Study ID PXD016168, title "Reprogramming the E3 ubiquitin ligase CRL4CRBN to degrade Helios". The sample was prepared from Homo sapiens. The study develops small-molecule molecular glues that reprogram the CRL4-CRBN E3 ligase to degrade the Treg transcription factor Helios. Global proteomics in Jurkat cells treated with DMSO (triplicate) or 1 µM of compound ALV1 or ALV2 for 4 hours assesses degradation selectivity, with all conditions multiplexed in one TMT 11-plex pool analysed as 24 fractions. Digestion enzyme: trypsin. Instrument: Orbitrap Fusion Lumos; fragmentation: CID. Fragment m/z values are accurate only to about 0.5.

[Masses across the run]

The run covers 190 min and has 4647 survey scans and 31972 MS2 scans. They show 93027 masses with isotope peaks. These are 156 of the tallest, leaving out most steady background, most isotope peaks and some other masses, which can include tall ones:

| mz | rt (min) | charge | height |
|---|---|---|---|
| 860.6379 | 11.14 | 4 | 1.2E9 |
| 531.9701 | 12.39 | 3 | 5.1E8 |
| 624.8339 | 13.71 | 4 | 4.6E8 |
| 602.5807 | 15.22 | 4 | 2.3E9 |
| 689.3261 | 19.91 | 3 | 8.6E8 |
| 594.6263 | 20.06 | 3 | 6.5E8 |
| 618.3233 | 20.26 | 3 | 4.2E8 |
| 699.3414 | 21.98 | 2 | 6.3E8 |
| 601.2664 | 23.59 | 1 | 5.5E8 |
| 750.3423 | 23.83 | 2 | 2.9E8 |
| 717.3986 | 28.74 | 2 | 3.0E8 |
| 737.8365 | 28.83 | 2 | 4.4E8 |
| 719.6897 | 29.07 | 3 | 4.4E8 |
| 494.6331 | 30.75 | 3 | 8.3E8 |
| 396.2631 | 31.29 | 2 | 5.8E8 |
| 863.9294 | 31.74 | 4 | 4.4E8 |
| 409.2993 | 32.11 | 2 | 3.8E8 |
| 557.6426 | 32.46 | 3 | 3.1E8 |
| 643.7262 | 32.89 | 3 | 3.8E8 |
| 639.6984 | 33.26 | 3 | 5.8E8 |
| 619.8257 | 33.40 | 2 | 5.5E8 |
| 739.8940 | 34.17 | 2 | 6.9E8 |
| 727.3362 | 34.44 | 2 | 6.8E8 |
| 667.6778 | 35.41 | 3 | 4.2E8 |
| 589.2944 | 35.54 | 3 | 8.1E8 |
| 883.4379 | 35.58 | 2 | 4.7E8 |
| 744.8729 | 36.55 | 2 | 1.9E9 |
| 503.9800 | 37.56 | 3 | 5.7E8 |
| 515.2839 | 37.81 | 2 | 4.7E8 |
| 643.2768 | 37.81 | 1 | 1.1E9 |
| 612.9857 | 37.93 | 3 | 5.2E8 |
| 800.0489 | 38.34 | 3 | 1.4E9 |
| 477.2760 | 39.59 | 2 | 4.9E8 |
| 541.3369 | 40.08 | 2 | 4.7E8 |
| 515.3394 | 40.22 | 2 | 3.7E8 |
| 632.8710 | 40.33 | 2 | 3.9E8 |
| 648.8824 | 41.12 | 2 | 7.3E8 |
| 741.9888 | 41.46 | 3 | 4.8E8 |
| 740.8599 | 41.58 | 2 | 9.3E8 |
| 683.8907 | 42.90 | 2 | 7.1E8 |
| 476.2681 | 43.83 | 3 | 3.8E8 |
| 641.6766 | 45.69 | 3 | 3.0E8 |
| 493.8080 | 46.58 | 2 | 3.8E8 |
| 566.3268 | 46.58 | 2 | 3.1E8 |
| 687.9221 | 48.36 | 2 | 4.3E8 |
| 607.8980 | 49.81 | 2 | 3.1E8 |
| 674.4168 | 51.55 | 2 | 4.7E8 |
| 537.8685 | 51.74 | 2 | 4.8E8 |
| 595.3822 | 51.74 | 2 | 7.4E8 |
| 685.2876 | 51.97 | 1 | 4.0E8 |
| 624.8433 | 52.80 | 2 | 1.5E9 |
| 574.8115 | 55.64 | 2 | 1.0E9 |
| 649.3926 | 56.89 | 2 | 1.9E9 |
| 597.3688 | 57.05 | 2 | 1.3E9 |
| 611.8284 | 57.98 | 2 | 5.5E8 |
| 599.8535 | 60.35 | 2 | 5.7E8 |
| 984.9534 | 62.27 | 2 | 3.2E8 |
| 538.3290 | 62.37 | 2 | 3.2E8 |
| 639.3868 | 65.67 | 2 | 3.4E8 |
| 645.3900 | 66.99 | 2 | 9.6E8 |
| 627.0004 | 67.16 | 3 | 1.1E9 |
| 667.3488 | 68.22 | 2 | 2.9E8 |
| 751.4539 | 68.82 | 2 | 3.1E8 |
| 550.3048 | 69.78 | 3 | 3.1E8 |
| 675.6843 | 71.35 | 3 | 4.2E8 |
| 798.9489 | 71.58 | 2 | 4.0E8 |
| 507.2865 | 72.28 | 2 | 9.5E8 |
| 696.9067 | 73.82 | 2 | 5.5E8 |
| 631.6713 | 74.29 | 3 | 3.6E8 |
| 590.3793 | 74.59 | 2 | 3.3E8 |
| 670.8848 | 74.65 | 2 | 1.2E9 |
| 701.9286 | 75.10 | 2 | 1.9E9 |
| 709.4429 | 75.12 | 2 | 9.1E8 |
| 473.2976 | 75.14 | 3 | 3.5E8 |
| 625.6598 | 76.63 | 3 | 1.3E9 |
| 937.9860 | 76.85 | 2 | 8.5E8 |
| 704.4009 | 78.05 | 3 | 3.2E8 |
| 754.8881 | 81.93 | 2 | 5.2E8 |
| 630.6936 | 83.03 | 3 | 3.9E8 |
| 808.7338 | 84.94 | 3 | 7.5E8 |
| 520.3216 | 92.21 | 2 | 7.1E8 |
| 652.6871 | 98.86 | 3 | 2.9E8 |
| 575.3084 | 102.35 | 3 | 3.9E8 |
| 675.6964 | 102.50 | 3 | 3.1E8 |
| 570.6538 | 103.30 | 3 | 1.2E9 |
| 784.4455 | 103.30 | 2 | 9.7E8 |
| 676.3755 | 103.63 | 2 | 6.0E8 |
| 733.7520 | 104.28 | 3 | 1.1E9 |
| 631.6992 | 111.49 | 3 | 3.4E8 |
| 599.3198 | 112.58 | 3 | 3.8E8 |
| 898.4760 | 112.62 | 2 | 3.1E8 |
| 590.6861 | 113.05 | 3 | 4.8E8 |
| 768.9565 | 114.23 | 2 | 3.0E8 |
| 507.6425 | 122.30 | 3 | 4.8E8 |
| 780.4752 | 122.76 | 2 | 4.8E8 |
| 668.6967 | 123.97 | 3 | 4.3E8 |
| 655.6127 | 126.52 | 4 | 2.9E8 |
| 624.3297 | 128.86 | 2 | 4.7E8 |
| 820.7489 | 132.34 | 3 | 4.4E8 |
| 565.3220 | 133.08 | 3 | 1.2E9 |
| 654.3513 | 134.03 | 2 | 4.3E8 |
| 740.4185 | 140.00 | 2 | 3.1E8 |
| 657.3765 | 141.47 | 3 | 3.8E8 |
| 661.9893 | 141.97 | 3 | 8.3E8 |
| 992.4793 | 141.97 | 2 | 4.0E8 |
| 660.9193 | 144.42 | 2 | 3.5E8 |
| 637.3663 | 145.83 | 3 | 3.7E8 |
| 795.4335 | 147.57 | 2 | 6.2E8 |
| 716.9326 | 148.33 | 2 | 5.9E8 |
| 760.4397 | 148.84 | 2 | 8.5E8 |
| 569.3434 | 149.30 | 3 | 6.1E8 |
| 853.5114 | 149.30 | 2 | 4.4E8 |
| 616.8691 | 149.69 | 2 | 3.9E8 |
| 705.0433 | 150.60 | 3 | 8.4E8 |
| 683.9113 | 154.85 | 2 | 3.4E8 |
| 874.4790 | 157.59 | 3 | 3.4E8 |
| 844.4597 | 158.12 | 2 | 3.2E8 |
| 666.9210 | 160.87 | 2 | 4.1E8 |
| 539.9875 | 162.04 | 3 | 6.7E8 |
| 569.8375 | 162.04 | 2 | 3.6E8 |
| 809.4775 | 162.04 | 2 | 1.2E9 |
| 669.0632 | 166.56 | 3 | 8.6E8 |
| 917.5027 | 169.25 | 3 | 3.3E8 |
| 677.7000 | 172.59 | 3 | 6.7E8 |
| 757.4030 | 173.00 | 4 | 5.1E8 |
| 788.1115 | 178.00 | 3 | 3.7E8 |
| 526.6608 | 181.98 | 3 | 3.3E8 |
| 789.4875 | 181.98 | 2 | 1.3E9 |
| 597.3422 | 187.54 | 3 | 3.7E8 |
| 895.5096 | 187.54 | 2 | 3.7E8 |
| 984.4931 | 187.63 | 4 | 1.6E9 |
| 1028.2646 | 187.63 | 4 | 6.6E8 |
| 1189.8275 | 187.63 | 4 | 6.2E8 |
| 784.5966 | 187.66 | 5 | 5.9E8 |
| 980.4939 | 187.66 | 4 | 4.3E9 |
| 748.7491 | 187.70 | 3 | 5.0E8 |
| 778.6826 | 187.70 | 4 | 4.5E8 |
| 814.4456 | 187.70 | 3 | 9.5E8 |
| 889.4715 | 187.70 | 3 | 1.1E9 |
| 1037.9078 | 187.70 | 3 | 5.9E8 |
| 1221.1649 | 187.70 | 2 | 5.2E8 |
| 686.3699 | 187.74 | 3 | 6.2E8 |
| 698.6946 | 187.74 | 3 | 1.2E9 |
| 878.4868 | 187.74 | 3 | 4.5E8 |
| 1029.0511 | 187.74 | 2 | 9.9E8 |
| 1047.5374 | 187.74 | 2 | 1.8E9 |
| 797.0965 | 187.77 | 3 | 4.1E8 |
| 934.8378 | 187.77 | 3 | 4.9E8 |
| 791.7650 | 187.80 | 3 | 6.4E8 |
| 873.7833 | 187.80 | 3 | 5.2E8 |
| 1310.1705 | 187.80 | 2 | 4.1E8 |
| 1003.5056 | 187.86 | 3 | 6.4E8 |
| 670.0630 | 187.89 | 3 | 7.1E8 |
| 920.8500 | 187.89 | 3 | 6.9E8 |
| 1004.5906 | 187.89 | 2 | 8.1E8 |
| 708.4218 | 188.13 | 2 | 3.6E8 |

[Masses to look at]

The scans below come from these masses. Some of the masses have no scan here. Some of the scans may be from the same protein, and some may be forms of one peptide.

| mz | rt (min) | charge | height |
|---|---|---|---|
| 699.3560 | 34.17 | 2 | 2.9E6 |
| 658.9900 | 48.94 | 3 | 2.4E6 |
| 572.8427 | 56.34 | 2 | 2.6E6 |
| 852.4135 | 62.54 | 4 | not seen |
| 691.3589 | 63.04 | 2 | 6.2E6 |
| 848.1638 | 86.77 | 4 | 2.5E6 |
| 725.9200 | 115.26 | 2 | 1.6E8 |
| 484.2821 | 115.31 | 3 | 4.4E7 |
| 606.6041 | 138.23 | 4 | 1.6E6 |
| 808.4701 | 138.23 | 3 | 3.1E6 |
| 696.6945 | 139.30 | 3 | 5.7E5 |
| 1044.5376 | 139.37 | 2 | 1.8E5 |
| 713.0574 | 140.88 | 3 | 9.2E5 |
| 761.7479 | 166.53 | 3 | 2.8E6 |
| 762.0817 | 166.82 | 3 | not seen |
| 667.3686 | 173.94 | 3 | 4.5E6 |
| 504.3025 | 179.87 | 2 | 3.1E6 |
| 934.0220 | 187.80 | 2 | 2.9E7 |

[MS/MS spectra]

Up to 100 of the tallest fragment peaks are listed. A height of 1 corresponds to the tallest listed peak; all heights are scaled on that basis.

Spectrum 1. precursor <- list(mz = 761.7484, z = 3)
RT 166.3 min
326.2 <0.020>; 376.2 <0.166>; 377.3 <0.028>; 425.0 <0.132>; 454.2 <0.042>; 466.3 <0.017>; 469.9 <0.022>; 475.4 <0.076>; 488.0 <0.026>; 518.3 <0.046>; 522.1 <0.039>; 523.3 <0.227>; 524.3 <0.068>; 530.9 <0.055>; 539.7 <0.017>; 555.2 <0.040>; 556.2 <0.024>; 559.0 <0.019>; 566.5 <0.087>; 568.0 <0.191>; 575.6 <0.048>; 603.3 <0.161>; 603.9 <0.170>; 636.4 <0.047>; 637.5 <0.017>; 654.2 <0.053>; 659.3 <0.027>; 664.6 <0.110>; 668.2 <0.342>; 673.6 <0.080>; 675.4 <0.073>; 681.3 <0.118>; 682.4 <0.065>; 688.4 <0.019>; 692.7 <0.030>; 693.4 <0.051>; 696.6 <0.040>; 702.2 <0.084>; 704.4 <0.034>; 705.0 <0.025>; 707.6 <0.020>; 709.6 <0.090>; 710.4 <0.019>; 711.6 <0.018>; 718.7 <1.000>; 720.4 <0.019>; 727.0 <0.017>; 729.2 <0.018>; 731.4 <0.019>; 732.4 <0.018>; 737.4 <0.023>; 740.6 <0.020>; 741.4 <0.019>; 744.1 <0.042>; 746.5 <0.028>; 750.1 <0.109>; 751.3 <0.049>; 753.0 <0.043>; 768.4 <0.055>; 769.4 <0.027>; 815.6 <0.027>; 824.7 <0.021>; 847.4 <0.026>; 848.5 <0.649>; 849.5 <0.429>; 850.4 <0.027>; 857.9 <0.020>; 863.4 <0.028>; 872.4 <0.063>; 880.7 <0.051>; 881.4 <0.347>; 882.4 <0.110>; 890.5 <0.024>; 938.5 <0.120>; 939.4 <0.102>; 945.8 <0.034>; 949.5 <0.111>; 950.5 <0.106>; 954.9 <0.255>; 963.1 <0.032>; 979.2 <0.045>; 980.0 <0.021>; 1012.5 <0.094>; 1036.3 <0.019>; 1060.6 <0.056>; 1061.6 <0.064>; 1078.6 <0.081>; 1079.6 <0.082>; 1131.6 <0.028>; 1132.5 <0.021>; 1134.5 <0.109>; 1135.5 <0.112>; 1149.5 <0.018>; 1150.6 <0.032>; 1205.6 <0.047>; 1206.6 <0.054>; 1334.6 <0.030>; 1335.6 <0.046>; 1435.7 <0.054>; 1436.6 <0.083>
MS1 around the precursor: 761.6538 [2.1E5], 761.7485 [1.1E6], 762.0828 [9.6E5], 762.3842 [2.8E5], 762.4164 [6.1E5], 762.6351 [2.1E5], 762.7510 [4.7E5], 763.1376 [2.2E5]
Interpreted peaks:
- 376.2: y1
- 523.3: y2
- 636.4: y3
- 848.5: y5
- 425.0: y5 2+
- 949.5: y6
- 1078.6: y7
- 1149.5: y8
- 702.2: y11 2+
- 681.3: b4
- 768.4: b5
- 881.4: b6
- 938.5: b7
- 1134.5: b9
- 568.0: b9 2+
- 1205.6: b10
- 603.3: b10 2+
- 1334.6: b11
- 668.2: b11 2+
- 1435.7: b12
- 718.7: b12 2+
- 954.9: b16 2+
- 1060.6: y7-H2O
- 1061.6: y7-NH3
- 1131.6: y8-H2O
- 566.5: y8-H2O 2+
- 709.6: b12-H2O 2+
- 377.3: y1 13C
- 524.3: y2 13C
- 637.5: y3 13C
- 682.4: b4 13C
- 769.4: b5 13C
- 849.5: y5 13C
- 882.4: b6 13C
Best hit: (tmt)-NSSYSLGPVAETPDLFK(tmt)
Reliability: 0.99
From: S100P-binding protein (S100PBP, Q96BU1)

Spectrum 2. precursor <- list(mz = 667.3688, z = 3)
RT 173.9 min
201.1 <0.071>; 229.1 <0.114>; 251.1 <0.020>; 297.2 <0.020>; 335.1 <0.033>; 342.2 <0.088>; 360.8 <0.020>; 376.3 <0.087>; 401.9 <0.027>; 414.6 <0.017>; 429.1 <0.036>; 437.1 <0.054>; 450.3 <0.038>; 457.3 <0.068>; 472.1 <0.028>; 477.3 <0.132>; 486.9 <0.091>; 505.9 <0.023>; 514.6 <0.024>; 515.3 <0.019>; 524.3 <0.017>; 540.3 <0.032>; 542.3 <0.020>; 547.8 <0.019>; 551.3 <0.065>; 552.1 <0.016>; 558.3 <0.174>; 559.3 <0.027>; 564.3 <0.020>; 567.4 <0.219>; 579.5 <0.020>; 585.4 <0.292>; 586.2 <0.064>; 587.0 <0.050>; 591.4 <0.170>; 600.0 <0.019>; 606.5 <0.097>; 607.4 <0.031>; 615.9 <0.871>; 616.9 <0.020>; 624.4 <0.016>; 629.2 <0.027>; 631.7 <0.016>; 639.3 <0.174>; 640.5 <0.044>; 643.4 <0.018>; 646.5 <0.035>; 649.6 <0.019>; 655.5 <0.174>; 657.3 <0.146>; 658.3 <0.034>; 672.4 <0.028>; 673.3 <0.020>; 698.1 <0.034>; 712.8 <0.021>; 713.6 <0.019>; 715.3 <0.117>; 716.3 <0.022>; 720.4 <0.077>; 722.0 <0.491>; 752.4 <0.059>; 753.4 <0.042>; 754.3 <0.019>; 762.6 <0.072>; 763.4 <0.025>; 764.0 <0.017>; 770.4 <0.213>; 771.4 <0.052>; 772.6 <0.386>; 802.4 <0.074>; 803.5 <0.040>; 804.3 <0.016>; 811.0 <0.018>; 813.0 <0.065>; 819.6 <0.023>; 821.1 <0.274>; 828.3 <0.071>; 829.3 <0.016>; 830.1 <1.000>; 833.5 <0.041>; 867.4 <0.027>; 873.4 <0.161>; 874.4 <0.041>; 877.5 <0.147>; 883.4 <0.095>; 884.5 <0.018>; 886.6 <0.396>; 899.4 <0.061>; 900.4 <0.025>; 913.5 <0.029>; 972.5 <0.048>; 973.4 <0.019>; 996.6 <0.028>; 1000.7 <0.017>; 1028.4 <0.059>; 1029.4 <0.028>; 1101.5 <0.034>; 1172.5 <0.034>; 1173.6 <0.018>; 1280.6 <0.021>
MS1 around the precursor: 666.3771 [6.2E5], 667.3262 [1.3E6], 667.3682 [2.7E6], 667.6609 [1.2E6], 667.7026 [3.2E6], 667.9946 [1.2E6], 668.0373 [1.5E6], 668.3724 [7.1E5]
Interpreted peaks:
- 376.3: y1
- 477.3: y2
- 720.4: y4
- 883.4: y5
- 996.6: y6
- 567.4: y7 2+
- 615.9: y8 2+
- 672.4: y9 2+
- 722.0: y10 2+
- 772.6: y11 2+
- 830.1: y12 2+
- 886.6: y13 2+
- 591.4: y13 3+
- 229.1: b2
- 342.2: b3
- 457.3: b4
- 558.3: b5
- 657.3: b6
- 770.4: b7
- 867.4: b8
- 762.6: b13 2+
- 813.0: b14 2+
- 821.1: y12-H2O 2+
- 877.5: y13-H2O 2+
- 540.3: b5-H2O
- 639.3: b6-H2O
- 752.4: b7-H2O
- 201.1: a2
- 640.5: b6-H2O 13C
- 658.3: b6 13C
- 771.4: b7 13C
- 884.5: y5 13C
Best hit: DLLDTVLPHLYNETK(tmt)
Reliability: 0.99
From: Cullin-associated NEDD8-dissociated protein 1 (CAND1, Q86VP6)

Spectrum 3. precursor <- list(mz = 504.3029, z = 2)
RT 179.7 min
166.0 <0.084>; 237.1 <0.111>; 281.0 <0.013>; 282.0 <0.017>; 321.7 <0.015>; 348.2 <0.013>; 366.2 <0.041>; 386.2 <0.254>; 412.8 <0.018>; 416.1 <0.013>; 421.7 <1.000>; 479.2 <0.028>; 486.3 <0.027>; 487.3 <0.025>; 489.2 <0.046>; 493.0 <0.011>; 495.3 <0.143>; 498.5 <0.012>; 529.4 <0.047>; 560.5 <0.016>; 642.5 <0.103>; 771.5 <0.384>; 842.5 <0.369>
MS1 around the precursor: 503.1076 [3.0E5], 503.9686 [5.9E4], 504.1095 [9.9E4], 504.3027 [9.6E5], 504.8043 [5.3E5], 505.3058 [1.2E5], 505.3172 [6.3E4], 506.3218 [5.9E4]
Interpreted peaks:
- 166.0: y1
- 237.1: y2
- 366.2: y3
- 479.2: y4
- 529.4: b3
- 642.5: b4
- 771.5: b5
- 842.5: b6
- 348.2: y3-H2O
- 495.3: precursor-H2O 2+
Best hit: (tmt)-SVILEAF
Reliability: 0.99
From: Cullin-associated NEDD8-dissociated protein 1 (CAND1, Q86VP6)

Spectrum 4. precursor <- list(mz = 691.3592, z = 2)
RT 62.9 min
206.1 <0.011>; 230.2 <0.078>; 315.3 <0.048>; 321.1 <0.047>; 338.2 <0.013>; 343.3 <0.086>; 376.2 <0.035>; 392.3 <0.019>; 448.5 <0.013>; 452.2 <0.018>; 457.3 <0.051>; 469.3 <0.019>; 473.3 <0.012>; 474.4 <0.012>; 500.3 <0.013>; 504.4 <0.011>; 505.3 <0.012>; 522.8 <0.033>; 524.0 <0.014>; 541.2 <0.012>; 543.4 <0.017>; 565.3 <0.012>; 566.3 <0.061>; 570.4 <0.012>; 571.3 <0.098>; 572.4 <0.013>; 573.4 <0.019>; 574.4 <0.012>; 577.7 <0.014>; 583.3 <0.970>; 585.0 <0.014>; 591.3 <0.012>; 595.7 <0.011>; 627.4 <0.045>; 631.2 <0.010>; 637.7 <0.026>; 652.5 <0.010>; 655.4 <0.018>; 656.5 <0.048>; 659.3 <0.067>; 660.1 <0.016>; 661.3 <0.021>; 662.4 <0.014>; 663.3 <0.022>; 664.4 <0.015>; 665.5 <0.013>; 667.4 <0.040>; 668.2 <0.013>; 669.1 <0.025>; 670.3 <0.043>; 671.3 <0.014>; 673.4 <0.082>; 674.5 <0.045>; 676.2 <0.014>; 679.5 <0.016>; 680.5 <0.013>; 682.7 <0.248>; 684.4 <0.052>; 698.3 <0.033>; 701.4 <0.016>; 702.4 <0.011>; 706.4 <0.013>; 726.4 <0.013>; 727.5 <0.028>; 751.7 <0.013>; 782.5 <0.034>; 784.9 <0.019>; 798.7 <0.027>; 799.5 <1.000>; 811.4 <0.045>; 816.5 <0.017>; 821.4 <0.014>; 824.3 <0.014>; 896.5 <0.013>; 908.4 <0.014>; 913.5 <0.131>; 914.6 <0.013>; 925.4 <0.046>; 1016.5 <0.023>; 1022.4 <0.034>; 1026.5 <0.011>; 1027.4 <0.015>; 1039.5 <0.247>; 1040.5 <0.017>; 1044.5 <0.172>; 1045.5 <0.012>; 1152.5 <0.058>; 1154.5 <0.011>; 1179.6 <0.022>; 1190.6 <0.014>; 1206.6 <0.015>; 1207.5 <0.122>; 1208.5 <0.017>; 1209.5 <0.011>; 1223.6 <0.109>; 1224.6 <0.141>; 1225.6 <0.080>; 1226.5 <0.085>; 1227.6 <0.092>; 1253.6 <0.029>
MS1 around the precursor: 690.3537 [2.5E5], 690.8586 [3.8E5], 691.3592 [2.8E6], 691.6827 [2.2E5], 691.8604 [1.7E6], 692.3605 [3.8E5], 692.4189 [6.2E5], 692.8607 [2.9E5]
Interpreted peaks:
- 583.3: y4
- 698.3: y5
- 811.4: y6
- 925.4: y7
- 1039.5: y8
- 343.3: b1
- 457.3: b2
- 571.3: b3
- 684.4: b4
- 799.5: b5
- 913.5: b6
- 1044.5: b7
- 1207.5: b8
- 321.1: y2-NH3
- 566.3: y4-NH3
- 1022.4: y8-NH3
- 667.4: b4-NH3
- 782.5: b5-NH3
- 315.3: a1
- 656.5: a4
- 1016.5: a7
- 1179.6: a8
- 572.4: b3 13C
- 914.6: b6 13C
- 1040.5: y8 13C
- 1045.5: b7 13C
- 1208.5: b8 13C
Best hit: (tmt)-INNIDNMYR
Reliability: 0.99
From: tRNA (guanine(37)-N(1))-methyltransferase (TRMT5, Q32P41)

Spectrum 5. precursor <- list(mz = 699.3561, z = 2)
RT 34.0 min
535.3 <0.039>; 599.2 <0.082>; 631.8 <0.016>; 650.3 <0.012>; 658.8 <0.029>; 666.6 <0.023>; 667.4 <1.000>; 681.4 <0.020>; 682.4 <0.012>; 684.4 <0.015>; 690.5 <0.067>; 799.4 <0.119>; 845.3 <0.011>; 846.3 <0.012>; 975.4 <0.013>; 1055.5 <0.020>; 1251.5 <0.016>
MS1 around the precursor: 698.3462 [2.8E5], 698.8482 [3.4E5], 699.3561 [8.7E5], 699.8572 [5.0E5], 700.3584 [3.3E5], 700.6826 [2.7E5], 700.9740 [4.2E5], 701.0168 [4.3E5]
Relative to scan 4, this peptide measures about 15.99 Da heavier. The peaks in common include scan 4's b4 and b5. Moved by the same mass: that scan's y4 to 599.2, y8 to 1055.5.
Interpreted peaks:
- 599.2: y4
- 1055.5: y8
- 684.4: b4
- 799.4: b5
- 666.6: b4-H2O
- 667.4: b4-NH3
- 690.5: precursor-H2O 2+
Best hit: (tmt)-INNIDNM(ox)YR
Reliability: 0.90
From: tRNA (guanine(37)-N(1))-methyltransferase (TRMT5, Q32P41)

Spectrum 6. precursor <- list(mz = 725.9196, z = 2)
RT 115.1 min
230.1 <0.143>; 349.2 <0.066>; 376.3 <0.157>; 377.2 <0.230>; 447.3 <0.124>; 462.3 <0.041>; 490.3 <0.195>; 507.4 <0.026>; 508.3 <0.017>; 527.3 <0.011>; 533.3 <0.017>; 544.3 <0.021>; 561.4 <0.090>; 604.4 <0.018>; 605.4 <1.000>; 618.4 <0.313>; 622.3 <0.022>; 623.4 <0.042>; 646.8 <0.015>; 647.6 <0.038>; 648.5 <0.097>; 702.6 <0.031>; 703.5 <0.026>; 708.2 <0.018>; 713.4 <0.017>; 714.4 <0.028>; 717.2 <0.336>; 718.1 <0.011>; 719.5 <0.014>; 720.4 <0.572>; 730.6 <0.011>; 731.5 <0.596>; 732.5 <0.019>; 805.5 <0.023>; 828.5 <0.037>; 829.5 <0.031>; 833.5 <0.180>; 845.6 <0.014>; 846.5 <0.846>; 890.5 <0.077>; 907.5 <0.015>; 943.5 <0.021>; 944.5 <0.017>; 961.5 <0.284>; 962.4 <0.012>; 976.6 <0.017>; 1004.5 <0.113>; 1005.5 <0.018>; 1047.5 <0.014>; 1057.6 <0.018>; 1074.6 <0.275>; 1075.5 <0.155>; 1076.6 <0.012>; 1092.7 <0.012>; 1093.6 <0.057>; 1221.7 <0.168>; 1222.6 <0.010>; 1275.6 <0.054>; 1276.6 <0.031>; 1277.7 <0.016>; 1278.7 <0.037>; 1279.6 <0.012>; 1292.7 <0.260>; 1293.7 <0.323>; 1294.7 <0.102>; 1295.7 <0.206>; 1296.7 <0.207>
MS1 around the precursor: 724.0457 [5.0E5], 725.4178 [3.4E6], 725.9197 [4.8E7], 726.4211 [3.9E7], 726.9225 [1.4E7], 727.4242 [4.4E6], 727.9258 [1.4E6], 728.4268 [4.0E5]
Interpreted peaks:
- 376.3: y1
- 447.3: y2
- 561.4: y3
- 618.4: y4
- 731.5: y5
- 846.5: y6
- 961.5: y7
- 1074.6: y8
- 377.2: b1
- 490.3: b2
- 605.4: b3
- 720.4: b4
- 833.5: b5
- 890.5: b6
- 1004.5: b7
- 544.3: y3-NH3
- 714.4: y5-NH3
- 828.5: y6-H2O
- 943.5: y7-H2O
- 349.2: a1
- 462.3: a2
- 805.5: a5
- 717.2: precursor-H2O 2+
- 732.5: y5 13C
- 962.4: y7 13C
- 1005.5: b7 13C
Best hit: (tmt)-FLDDLGNAK(tmt)
Reliability: 0.99
From: BAG family molecular chaperone regulator 2 (BAG2, O95816)

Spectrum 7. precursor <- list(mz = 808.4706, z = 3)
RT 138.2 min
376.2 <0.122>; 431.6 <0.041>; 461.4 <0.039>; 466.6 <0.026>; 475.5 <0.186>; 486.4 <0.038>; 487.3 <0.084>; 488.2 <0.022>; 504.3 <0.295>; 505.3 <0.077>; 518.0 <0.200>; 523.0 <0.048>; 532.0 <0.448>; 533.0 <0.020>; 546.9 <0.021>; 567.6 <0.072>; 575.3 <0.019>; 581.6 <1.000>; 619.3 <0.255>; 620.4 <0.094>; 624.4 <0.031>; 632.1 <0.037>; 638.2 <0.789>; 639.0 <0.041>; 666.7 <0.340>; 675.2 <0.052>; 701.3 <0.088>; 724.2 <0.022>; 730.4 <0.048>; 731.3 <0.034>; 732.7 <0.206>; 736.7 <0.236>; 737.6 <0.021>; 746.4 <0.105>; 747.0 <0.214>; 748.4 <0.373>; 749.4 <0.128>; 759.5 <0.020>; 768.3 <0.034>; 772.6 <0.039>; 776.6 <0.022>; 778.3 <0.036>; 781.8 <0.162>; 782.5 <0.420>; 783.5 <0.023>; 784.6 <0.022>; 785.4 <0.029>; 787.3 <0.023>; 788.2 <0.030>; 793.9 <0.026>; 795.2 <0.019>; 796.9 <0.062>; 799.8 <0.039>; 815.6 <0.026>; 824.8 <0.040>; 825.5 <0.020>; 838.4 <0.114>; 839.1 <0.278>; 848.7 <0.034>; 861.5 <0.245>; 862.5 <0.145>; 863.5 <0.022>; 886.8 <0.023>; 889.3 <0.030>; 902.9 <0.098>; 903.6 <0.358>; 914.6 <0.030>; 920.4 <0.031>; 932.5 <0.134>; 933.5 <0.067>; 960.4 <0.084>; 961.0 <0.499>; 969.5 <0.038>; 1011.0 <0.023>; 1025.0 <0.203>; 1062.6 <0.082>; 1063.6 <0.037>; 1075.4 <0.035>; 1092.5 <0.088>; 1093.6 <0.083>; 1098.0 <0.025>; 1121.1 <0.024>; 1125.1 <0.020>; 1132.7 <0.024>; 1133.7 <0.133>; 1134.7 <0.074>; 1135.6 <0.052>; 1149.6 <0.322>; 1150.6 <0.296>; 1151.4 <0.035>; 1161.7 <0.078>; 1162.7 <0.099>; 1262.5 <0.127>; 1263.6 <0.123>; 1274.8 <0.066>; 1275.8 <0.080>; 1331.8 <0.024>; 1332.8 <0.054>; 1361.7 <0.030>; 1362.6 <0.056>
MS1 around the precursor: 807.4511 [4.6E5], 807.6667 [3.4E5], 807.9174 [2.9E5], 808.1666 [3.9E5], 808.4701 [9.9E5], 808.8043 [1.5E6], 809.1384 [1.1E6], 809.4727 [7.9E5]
Interpreted peaks:
- 376.2: y1
- 504.3: y2
- 619.3: y3
- 748.4: y4
- 861.5: y5
- 932.5: y6
- 1092.5: y7
- 546.9: y7 2+
- 1149.6: y8
- 1262.5: y9
- 1361.7: y10
- 475.5: b4 2+
- 1062.6: b5
- 532.0: b5 2+
- 1161.7: b6
- 581.6: b6 2+
- 1274.8: b7
- 638.2: b7 2+
- 1331.8: b8
- 666.7: b8 2+
- 746.4: b9 2+
- 838.4: b11 2+
- 902.9: b12 2+
- 960.4: b13 2+
- 1025.0: b14 2+
- 487.3: y2-NH3
- 730.4: y4-H2O
- 1133.7: a6
- 781.8: b10 2+ or y12 2+
- 488.2: y2-NH3 13C
- 505.3: y2 13C
- 620.4: y3 13C
- 749.4: y4 13C
- 933.5: y6 13C
- 1063.6: b5 13C
- 1150.6: y8 13C
- 1263.6: y9 13C
Best hit: (tmt)-K(tmt)FQSIVIGC(cam)ALEDQK(tmt)
Reliability: 0.99
From: BAG family molecular chaperone regulator 2 (BAG2, O95816)

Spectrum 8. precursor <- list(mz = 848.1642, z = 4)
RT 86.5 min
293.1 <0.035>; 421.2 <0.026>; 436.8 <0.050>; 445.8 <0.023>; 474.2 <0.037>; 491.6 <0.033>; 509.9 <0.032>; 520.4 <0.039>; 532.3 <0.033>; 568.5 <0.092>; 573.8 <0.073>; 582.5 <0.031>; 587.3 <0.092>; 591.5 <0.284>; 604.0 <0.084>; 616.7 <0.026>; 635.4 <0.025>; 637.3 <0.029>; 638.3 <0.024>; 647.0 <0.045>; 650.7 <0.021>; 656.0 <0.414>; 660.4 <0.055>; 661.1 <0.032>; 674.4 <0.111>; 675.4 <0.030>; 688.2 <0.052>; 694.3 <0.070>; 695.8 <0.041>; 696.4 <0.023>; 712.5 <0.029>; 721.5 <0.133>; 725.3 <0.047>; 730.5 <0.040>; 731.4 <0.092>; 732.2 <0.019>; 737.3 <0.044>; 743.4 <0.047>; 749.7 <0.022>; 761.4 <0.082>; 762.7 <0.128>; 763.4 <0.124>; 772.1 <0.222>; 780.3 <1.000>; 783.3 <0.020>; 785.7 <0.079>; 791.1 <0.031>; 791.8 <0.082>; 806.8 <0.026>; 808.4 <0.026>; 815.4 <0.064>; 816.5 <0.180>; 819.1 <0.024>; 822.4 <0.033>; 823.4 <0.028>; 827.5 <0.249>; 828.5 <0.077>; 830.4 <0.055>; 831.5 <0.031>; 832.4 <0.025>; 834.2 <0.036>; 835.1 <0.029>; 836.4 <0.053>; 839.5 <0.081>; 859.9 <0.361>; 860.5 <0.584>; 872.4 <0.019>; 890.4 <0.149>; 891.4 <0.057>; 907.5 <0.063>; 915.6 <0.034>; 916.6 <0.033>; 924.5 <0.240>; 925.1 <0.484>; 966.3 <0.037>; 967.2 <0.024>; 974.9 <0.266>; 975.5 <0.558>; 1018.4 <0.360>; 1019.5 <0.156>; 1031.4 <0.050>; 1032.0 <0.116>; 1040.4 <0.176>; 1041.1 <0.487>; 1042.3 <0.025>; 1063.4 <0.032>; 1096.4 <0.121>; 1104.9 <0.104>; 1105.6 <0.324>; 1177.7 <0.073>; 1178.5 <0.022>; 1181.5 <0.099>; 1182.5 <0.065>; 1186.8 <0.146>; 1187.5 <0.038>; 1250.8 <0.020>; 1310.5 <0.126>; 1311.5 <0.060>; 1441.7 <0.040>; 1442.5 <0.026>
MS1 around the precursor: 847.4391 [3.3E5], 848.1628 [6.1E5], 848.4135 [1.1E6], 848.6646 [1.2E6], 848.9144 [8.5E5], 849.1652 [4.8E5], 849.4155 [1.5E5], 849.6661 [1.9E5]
Interpreted peaks:
- 783.3: y7
- 568.5: y10 2+
- 604.0: y11 2+
- 731.4: y14 2+
- 780.3: y15 2+
- 859.9: y16 2+
- 924.5: y17 2+
- 974.9: y18 2+
- 1040.4: y19 2+
- 1104.9: y20 2+
- 1186.8: y21 2+
- 474.2: b2
- 587.3: b3
- 674.4: b4
- 761.4: b5
- 890.4: b6
- 1018.4: b7
- 1181.5: b8
- 591.5: b8 2+
- 1310.5: b9
- 656.0: b9 2+
- 1441.7: b10
- 721.5: b10 2+
- 743.4: b5-H2O
- 872.4: b6-H2O
- 1096.4: y20-H2O 2+ or y20-NH3 2+
- 675.4: b4 13C
- 891.4: b6 13C
- 1019.5: b7 13C
- 1182.5: b8 13C
- 1311.5: b9 13C
- 1442.5: b10 13C
Best hit: (tmt)-EDLSSEQYEMTEC(cam)PAALAPVRPTHSSVR
Reliability: 0.99
From: Lysine-specific demethylase 4A (KDM4A, O75164)

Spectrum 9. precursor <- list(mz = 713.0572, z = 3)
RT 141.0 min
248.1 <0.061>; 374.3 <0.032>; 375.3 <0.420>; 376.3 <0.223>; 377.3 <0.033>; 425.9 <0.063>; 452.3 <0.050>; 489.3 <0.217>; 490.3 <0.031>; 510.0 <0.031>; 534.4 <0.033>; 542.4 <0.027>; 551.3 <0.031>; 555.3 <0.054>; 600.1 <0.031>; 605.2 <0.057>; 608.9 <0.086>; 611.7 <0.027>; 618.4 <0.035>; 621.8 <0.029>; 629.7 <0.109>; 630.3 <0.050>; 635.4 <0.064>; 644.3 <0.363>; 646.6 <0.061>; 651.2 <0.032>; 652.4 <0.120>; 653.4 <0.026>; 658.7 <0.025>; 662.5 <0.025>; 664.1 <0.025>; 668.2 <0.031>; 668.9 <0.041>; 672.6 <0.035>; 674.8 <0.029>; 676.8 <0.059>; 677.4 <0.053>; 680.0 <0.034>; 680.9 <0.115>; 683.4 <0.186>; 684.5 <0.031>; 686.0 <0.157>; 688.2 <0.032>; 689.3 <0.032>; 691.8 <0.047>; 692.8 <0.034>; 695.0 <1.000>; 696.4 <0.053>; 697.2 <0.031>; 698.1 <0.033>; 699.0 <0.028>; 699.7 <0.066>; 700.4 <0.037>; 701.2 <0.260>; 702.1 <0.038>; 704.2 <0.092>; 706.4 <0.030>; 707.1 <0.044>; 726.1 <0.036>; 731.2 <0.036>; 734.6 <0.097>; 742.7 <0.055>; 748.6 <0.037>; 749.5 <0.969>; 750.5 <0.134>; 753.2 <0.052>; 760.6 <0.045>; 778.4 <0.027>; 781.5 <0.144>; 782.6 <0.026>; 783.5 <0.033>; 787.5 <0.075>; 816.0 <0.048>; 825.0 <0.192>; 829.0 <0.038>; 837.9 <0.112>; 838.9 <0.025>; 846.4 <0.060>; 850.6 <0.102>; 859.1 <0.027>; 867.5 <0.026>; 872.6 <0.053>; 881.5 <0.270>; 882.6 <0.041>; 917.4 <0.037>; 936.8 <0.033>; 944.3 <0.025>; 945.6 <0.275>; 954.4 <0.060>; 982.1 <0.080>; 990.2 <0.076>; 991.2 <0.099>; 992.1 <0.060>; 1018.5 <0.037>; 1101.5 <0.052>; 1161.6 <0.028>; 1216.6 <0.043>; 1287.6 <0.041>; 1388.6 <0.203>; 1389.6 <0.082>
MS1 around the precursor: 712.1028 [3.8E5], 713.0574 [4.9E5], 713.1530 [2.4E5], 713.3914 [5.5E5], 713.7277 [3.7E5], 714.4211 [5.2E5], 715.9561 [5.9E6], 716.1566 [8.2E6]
Interpreted peaks:
- 376.3: y1
- 489.3: y2
- 652.4: y3
- 749.5: y4
- 375.3: y4 2+
- 850.6: y5
- 555.3: b3
- 683.4: b4
- 867.5: b6
- 954.4: b7
- 1101.5: b8
- 1216.6: b9
- 608.9: b9 2+
- 1287.6: b10
- 644.3: b10 2+
- 1388.6: b11
- 695.0: b11 2+
- 825.0: b13 2+
- 881.5: b14 2+
- 686.0: b11-H2O 2+
- 734.6: b12-H2O 2+
- 377.3: y1 13C
- 490.3: y2 13C
- 653.4: y3 13C
- 684.5: b4 13C
- 750.5: y4 13C
- 1389.6: b11 13C
Best hit: (tmt)-PLDQPSSFDATPYIK(tmt)
Reliability: 0.99
From: Cullin-associated NEDD8-dissociated protein 1 (CAND1, Q86VP6)

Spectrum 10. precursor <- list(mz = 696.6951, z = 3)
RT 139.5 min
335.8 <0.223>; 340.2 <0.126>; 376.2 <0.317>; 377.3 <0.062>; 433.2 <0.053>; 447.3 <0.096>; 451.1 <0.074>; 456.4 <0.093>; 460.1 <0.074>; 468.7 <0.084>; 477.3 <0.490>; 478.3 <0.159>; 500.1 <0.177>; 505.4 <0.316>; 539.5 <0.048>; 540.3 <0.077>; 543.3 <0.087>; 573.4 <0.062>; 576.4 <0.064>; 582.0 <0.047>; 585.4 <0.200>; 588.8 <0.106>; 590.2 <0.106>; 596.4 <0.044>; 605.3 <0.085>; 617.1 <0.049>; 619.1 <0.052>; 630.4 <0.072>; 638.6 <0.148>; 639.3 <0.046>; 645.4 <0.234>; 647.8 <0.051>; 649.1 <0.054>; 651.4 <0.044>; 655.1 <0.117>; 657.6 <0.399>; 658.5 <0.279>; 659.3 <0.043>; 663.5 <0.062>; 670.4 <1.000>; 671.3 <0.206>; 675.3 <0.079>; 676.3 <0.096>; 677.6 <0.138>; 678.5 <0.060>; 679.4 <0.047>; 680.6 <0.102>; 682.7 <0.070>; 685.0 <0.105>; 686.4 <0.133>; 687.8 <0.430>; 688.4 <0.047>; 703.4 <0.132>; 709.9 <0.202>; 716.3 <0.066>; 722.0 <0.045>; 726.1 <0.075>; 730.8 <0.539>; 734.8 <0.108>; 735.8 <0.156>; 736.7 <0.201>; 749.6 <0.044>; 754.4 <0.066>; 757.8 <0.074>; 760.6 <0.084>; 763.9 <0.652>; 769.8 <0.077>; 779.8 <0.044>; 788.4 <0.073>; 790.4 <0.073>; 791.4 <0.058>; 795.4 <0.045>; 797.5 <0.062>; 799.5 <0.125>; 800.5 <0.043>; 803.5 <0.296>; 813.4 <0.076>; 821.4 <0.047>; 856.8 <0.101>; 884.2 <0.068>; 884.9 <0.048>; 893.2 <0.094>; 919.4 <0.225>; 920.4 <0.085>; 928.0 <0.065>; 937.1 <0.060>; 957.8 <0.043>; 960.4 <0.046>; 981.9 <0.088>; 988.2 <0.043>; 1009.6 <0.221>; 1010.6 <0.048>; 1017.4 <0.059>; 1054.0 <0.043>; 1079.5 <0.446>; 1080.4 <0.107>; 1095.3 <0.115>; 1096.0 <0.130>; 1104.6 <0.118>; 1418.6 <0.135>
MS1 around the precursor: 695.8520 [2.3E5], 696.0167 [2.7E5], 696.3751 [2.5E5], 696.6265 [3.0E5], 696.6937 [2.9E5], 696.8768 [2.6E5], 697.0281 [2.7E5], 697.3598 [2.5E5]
Interpreted peaks:
- 573.4: y5
- 670.4: y6
- 335.8: y6 2+
- 799.5: y7
- 1009.6: y9
- 505.4: y9 2+
- 585.4: y10 2+
- 590.2: b3
- 703.4: b4
- 790.4: b5
- 919.4: b6
- 1079.5: b7
- 588.8: b8 2+
- 645.4: b9 2+
- 1418.6: b10
- 709.9: b10 2+
- 671.3: y6 13C
- 800.5: y7 13C
- 920.4: b6 13C
- 1010.6: y9 13C
- 1080.4: b7 13C
Best hit: (tmt)-SLC(cam)LSEC(cam)PLEPPSLTR
Reliability: 0.99
From: Protein NLRC5 (NLRC5, Q86WI3)

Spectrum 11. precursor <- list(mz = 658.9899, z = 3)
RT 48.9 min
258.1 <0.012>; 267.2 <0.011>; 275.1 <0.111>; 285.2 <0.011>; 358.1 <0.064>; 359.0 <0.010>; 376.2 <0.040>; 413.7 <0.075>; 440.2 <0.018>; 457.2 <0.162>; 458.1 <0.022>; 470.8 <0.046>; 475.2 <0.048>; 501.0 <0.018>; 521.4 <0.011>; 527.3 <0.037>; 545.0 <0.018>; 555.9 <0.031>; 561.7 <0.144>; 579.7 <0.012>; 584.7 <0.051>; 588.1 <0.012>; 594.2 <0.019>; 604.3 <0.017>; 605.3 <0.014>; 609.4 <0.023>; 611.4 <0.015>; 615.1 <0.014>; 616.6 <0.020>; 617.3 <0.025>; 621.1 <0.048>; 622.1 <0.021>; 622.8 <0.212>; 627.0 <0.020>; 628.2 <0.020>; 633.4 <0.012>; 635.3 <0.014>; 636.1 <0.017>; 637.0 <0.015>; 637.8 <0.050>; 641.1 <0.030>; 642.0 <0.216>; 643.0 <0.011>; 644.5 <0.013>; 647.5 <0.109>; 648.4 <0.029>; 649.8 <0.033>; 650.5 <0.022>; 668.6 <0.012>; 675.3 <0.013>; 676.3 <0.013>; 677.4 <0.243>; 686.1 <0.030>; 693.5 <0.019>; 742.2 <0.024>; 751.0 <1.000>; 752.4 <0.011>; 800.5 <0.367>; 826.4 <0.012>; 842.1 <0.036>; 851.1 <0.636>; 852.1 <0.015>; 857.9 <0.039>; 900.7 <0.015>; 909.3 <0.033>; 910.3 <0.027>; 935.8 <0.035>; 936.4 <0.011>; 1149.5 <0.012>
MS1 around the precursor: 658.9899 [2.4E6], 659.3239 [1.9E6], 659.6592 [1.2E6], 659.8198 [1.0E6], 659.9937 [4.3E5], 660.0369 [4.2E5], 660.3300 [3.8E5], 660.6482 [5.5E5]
Interpreted peaks:
- 413.7: y5 2+
- 470.8: y6 2+
- 527.3: y7 2+
- 642.0: y9 2+
- 677.4: y10 2+
- 751.0: y11 2+
- 851.1: y13 2+
- 275.1: b2
- 376.2: b3
- 475.2: b4
- 1149.5: b10
- 842.1: y13-H2O 2+
- 561.7: y13-H2O 3+
- 358.1: b3-H2O
- 457.2: b4-H2O
- 800.5: y12 2+ or b14 2+
- 359.0: b3-H2O 13C
Best hit: NC(cam)TVFANDLNPESHK(tmt)
Reliability: 0.99
From: tRNA (guanine(37)-N(1))-methyltransferase (TRMT5, Q32P41)

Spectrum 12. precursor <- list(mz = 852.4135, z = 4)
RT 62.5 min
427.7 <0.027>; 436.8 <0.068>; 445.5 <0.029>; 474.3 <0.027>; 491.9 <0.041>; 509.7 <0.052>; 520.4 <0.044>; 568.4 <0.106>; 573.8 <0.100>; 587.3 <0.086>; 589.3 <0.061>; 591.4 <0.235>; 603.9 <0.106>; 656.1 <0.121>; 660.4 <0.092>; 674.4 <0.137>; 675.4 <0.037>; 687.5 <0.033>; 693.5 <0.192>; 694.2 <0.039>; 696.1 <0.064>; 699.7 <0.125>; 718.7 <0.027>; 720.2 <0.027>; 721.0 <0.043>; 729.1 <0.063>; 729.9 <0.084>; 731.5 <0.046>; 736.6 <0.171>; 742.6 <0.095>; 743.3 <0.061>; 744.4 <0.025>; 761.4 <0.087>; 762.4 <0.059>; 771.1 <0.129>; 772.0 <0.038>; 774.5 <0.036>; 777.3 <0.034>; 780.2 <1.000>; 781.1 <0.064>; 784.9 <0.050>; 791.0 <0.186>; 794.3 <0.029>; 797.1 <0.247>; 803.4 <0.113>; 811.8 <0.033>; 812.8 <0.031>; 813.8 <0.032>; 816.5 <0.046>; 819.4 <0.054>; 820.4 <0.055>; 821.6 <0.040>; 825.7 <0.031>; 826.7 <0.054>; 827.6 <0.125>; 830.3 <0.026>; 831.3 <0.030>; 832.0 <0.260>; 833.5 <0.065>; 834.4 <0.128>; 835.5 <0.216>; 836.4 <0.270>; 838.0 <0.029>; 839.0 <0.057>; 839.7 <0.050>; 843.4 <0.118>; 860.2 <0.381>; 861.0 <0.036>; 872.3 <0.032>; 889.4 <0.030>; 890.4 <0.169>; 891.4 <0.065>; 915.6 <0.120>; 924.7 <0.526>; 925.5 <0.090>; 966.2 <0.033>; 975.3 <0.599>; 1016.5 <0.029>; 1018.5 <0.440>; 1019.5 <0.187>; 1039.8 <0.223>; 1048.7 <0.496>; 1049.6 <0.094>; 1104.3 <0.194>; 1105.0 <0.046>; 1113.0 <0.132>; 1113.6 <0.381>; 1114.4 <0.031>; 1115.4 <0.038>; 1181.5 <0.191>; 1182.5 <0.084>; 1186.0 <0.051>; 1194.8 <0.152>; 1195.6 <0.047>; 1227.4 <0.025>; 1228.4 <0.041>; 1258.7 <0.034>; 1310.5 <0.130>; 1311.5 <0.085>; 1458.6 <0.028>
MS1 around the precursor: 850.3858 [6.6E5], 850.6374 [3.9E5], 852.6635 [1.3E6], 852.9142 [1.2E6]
Interpreted peaks:
- 603.9: y11 2+
- 660.4: y12 2+
- 731.5: y14 2+
- 780.2: y15 2+
- 860.2: y16 2+
- 573.8: y16 3+
- 924.7: y17 2+
- 975.3: y18 2+
- 1048.7: y19 2+
- 699.7: y19 3+
- 1113.0: y20 2+
- 742.6: y20 3+
- 1194.8: y21 2+
- 797.1: y21 3+
- 1258.7: y22 2+
- 474.3: b2
- 587.3: b3
- 674.4: b4
- 761.4: b5
- 890.4: b6
- 1018.5: b7
- 1181.5: b8
- 1310.5: b9
- 675.4: b4 13C
- 891.4: b6 13C
- 1019.5: b7 13C
- 1182.5: b8 13C
- 1311.5: b9 13C
Best hit: (tmt)-EDLSSEQYEM(ox)TEC(cam)PAALAPVRPTHSSVR at M+1
Reliability: 0.99
From: Lysine-specific demethylase 4A (KDM4A, O75164)

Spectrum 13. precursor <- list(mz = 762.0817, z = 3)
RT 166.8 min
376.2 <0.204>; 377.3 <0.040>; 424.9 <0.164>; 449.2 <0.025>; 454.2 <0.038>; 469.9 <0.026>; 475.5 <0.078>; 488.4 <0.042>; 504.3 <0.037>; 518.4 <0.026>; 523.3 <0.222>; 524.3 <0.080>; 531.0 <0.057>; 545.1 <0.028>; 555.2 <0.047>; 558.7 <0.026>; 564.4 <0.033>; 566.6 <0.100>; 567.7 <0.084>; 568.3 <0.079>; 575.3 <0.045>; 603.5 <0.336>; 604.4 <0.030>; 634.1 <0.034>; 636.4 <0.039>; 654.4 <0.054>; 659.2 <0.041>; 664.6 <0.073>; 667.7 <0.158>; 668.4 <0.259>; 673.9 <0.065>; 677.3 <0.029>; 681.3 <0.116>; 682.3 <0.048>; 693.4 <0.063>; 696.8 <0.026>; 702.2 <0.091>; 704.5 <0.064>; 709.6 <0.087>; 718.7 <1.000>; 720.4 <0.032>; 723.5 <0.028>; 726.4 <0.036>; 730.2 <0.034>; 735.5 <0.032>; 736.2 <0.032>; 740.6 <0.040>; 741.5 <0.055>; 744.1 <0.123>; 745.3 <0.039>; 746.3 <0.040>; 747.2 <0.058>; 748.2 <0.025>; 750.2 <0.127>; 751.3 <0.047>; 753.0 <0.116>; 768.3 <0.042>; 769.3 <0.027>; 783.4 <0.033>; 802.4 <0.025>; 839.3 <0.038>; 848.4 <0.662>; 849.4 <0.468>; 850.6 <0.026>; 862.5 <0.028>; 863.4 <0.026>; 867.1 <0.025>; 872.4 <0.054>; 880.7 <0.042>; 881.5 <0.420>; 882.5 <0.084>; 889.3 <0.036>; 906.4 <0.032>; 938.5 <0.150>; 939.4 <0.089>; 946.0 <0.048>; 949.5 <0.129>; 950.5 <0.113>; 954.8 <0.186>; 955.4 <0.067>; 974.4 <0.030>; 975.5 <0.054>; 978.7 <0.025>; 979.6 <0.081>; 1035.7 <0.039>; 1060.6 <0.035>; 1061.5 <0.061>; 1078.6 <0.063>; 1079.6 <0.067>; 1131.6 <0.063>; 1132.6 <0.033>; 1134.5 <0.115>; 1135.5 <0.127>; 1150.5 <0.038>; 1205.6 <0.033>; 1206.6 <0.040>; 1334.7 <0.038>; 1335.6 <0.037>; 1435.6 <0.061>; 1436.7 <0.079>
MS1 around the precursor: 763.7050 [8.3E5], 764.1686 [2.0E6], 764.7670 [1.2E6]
Interpreted peaks:
- 376.2: y1
- 523.3: y2
- 636.4: y3
- 848.4: y5
- 424.9: y5 2+
- 949.5: y6
- 1078.6: y7
- 575.3: y8 2+
- 702.2: y11 2+
- 681.3: b4
- 768.3: b5
- 881.5: b6
- 938.5: b7
- 1134.5: b9
- 1205.6: b10
- 603.5: b10 2+
- 1334.7: b11
- 667.7: b11 2+
- 1435.6: b12
- 718.7: b12 2+
- 954.8: b16 2+
- 1060.6: y7-H2O
- 1061.5: y7-NH3
- 709.6: b12-H2O 2+
- 377.3: y1 13C
- 524.3: y2 13C
- 682.3: b4 13C
- 769.3: b5 13C
- 882.5: b6 13C
- 939.4: b7 13C
- 1335.6: b11 13C
Best hit: (tmt)-NSSYSLGPVAETPDLFK(tmt) at M+1
Reliability: 0.99
From: S100P-binding protein (S100PBP, Q96BU1)

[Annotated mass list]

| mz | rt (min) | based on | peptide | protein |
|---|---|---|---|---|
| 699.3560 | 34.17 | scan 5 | (tmt)-INNIDNM(ox)YR | TRMT5 |
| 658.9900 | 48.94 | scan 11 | NC(cam)TVFANDLNPESHK(tmt) | TRMT5 |
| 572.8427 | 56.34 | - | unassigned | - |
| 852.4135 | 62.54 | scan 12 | (tmt)-EDLSSEQYEM(ox)TEC(cam)PAALAPVRPTHSSVR at M+1 | KDM4A |
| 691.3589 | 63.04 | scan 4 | (tmt)-INNIDNMYR | TRMT5 |
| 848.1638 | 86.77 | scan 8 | (tmt)-EDLSSEQYEMTEC(cam)PAALAPVRPTHSSVR | KDM4A |
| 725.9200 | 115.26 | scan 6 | (tmt)-FLDDLGNAK(tmt) | BAG2 |
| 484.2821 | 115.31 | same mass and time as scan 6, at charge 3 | (tmt)-FLDDLGNAK(tmt) | BAG2 |
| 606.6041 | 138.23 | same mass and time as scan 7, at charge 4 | (tmt)-K(tmt)FQSIVIGC(cam)ALEDQK(tmt) | BAG2 |
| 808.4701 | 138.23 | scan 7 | (tmt)-K(tmt)FQSIVIGC(cam)ALEDQK(tmt) | BAG2 |
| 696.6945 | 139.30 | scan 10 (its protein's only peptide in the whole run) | (tmt)-SLC(cam)LSEC(cam)PLEPPSLTR | NLRC5 (rests on one peptide) |
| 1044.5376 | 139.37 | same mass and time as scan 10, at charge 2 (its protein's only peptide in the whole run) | (tmt)-SLC(cam)LSEC(cam)PLEPPSLTR | NLRC5 (rests on one peptide) |
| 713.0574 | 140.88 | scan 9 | (tmt)-PLDQPSSFDATPYIK(tmt) | CAND1 |
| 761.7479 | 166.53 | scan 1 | (tmt)-NSSYSLGPVAETPDLFK(tmt) | S100PBP |
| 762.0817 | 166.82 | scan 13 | (tmt)-NSSYSLGPVAETPDLFK(tmt) at M+1 | S100PBP |
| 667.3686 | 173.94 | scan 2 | DLLDTVLPHLYNETK(tmt) | CAND1 |
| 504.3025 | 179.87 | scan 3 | (tmt)-SVILEAF | CAND1 |
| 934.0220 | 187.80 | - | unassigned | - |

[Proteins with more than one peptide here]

- Scans 2, 3 and 9: 3 peptides of Cullin-associated NEDD8-dissociated protein 1 (CAND1, Q86VP6). These scans cover residues 552-566, 859-865 and 1043-1057 of its 1230 residues.
- Scans 4, 5 and 11: 2 peptides of tRNA (guanine(37)-N(1))-methyltransferase (TRMT5, Q32P41). These scans cover residues 240-248 and 320-334 of its 509 residues.
- Scans 6 and 7: 2 peptides of BAG family molecular chaperone regulator 2 (BAG2, O95816). These scans cover residues 124-132 and 154-168 of its 211 residues.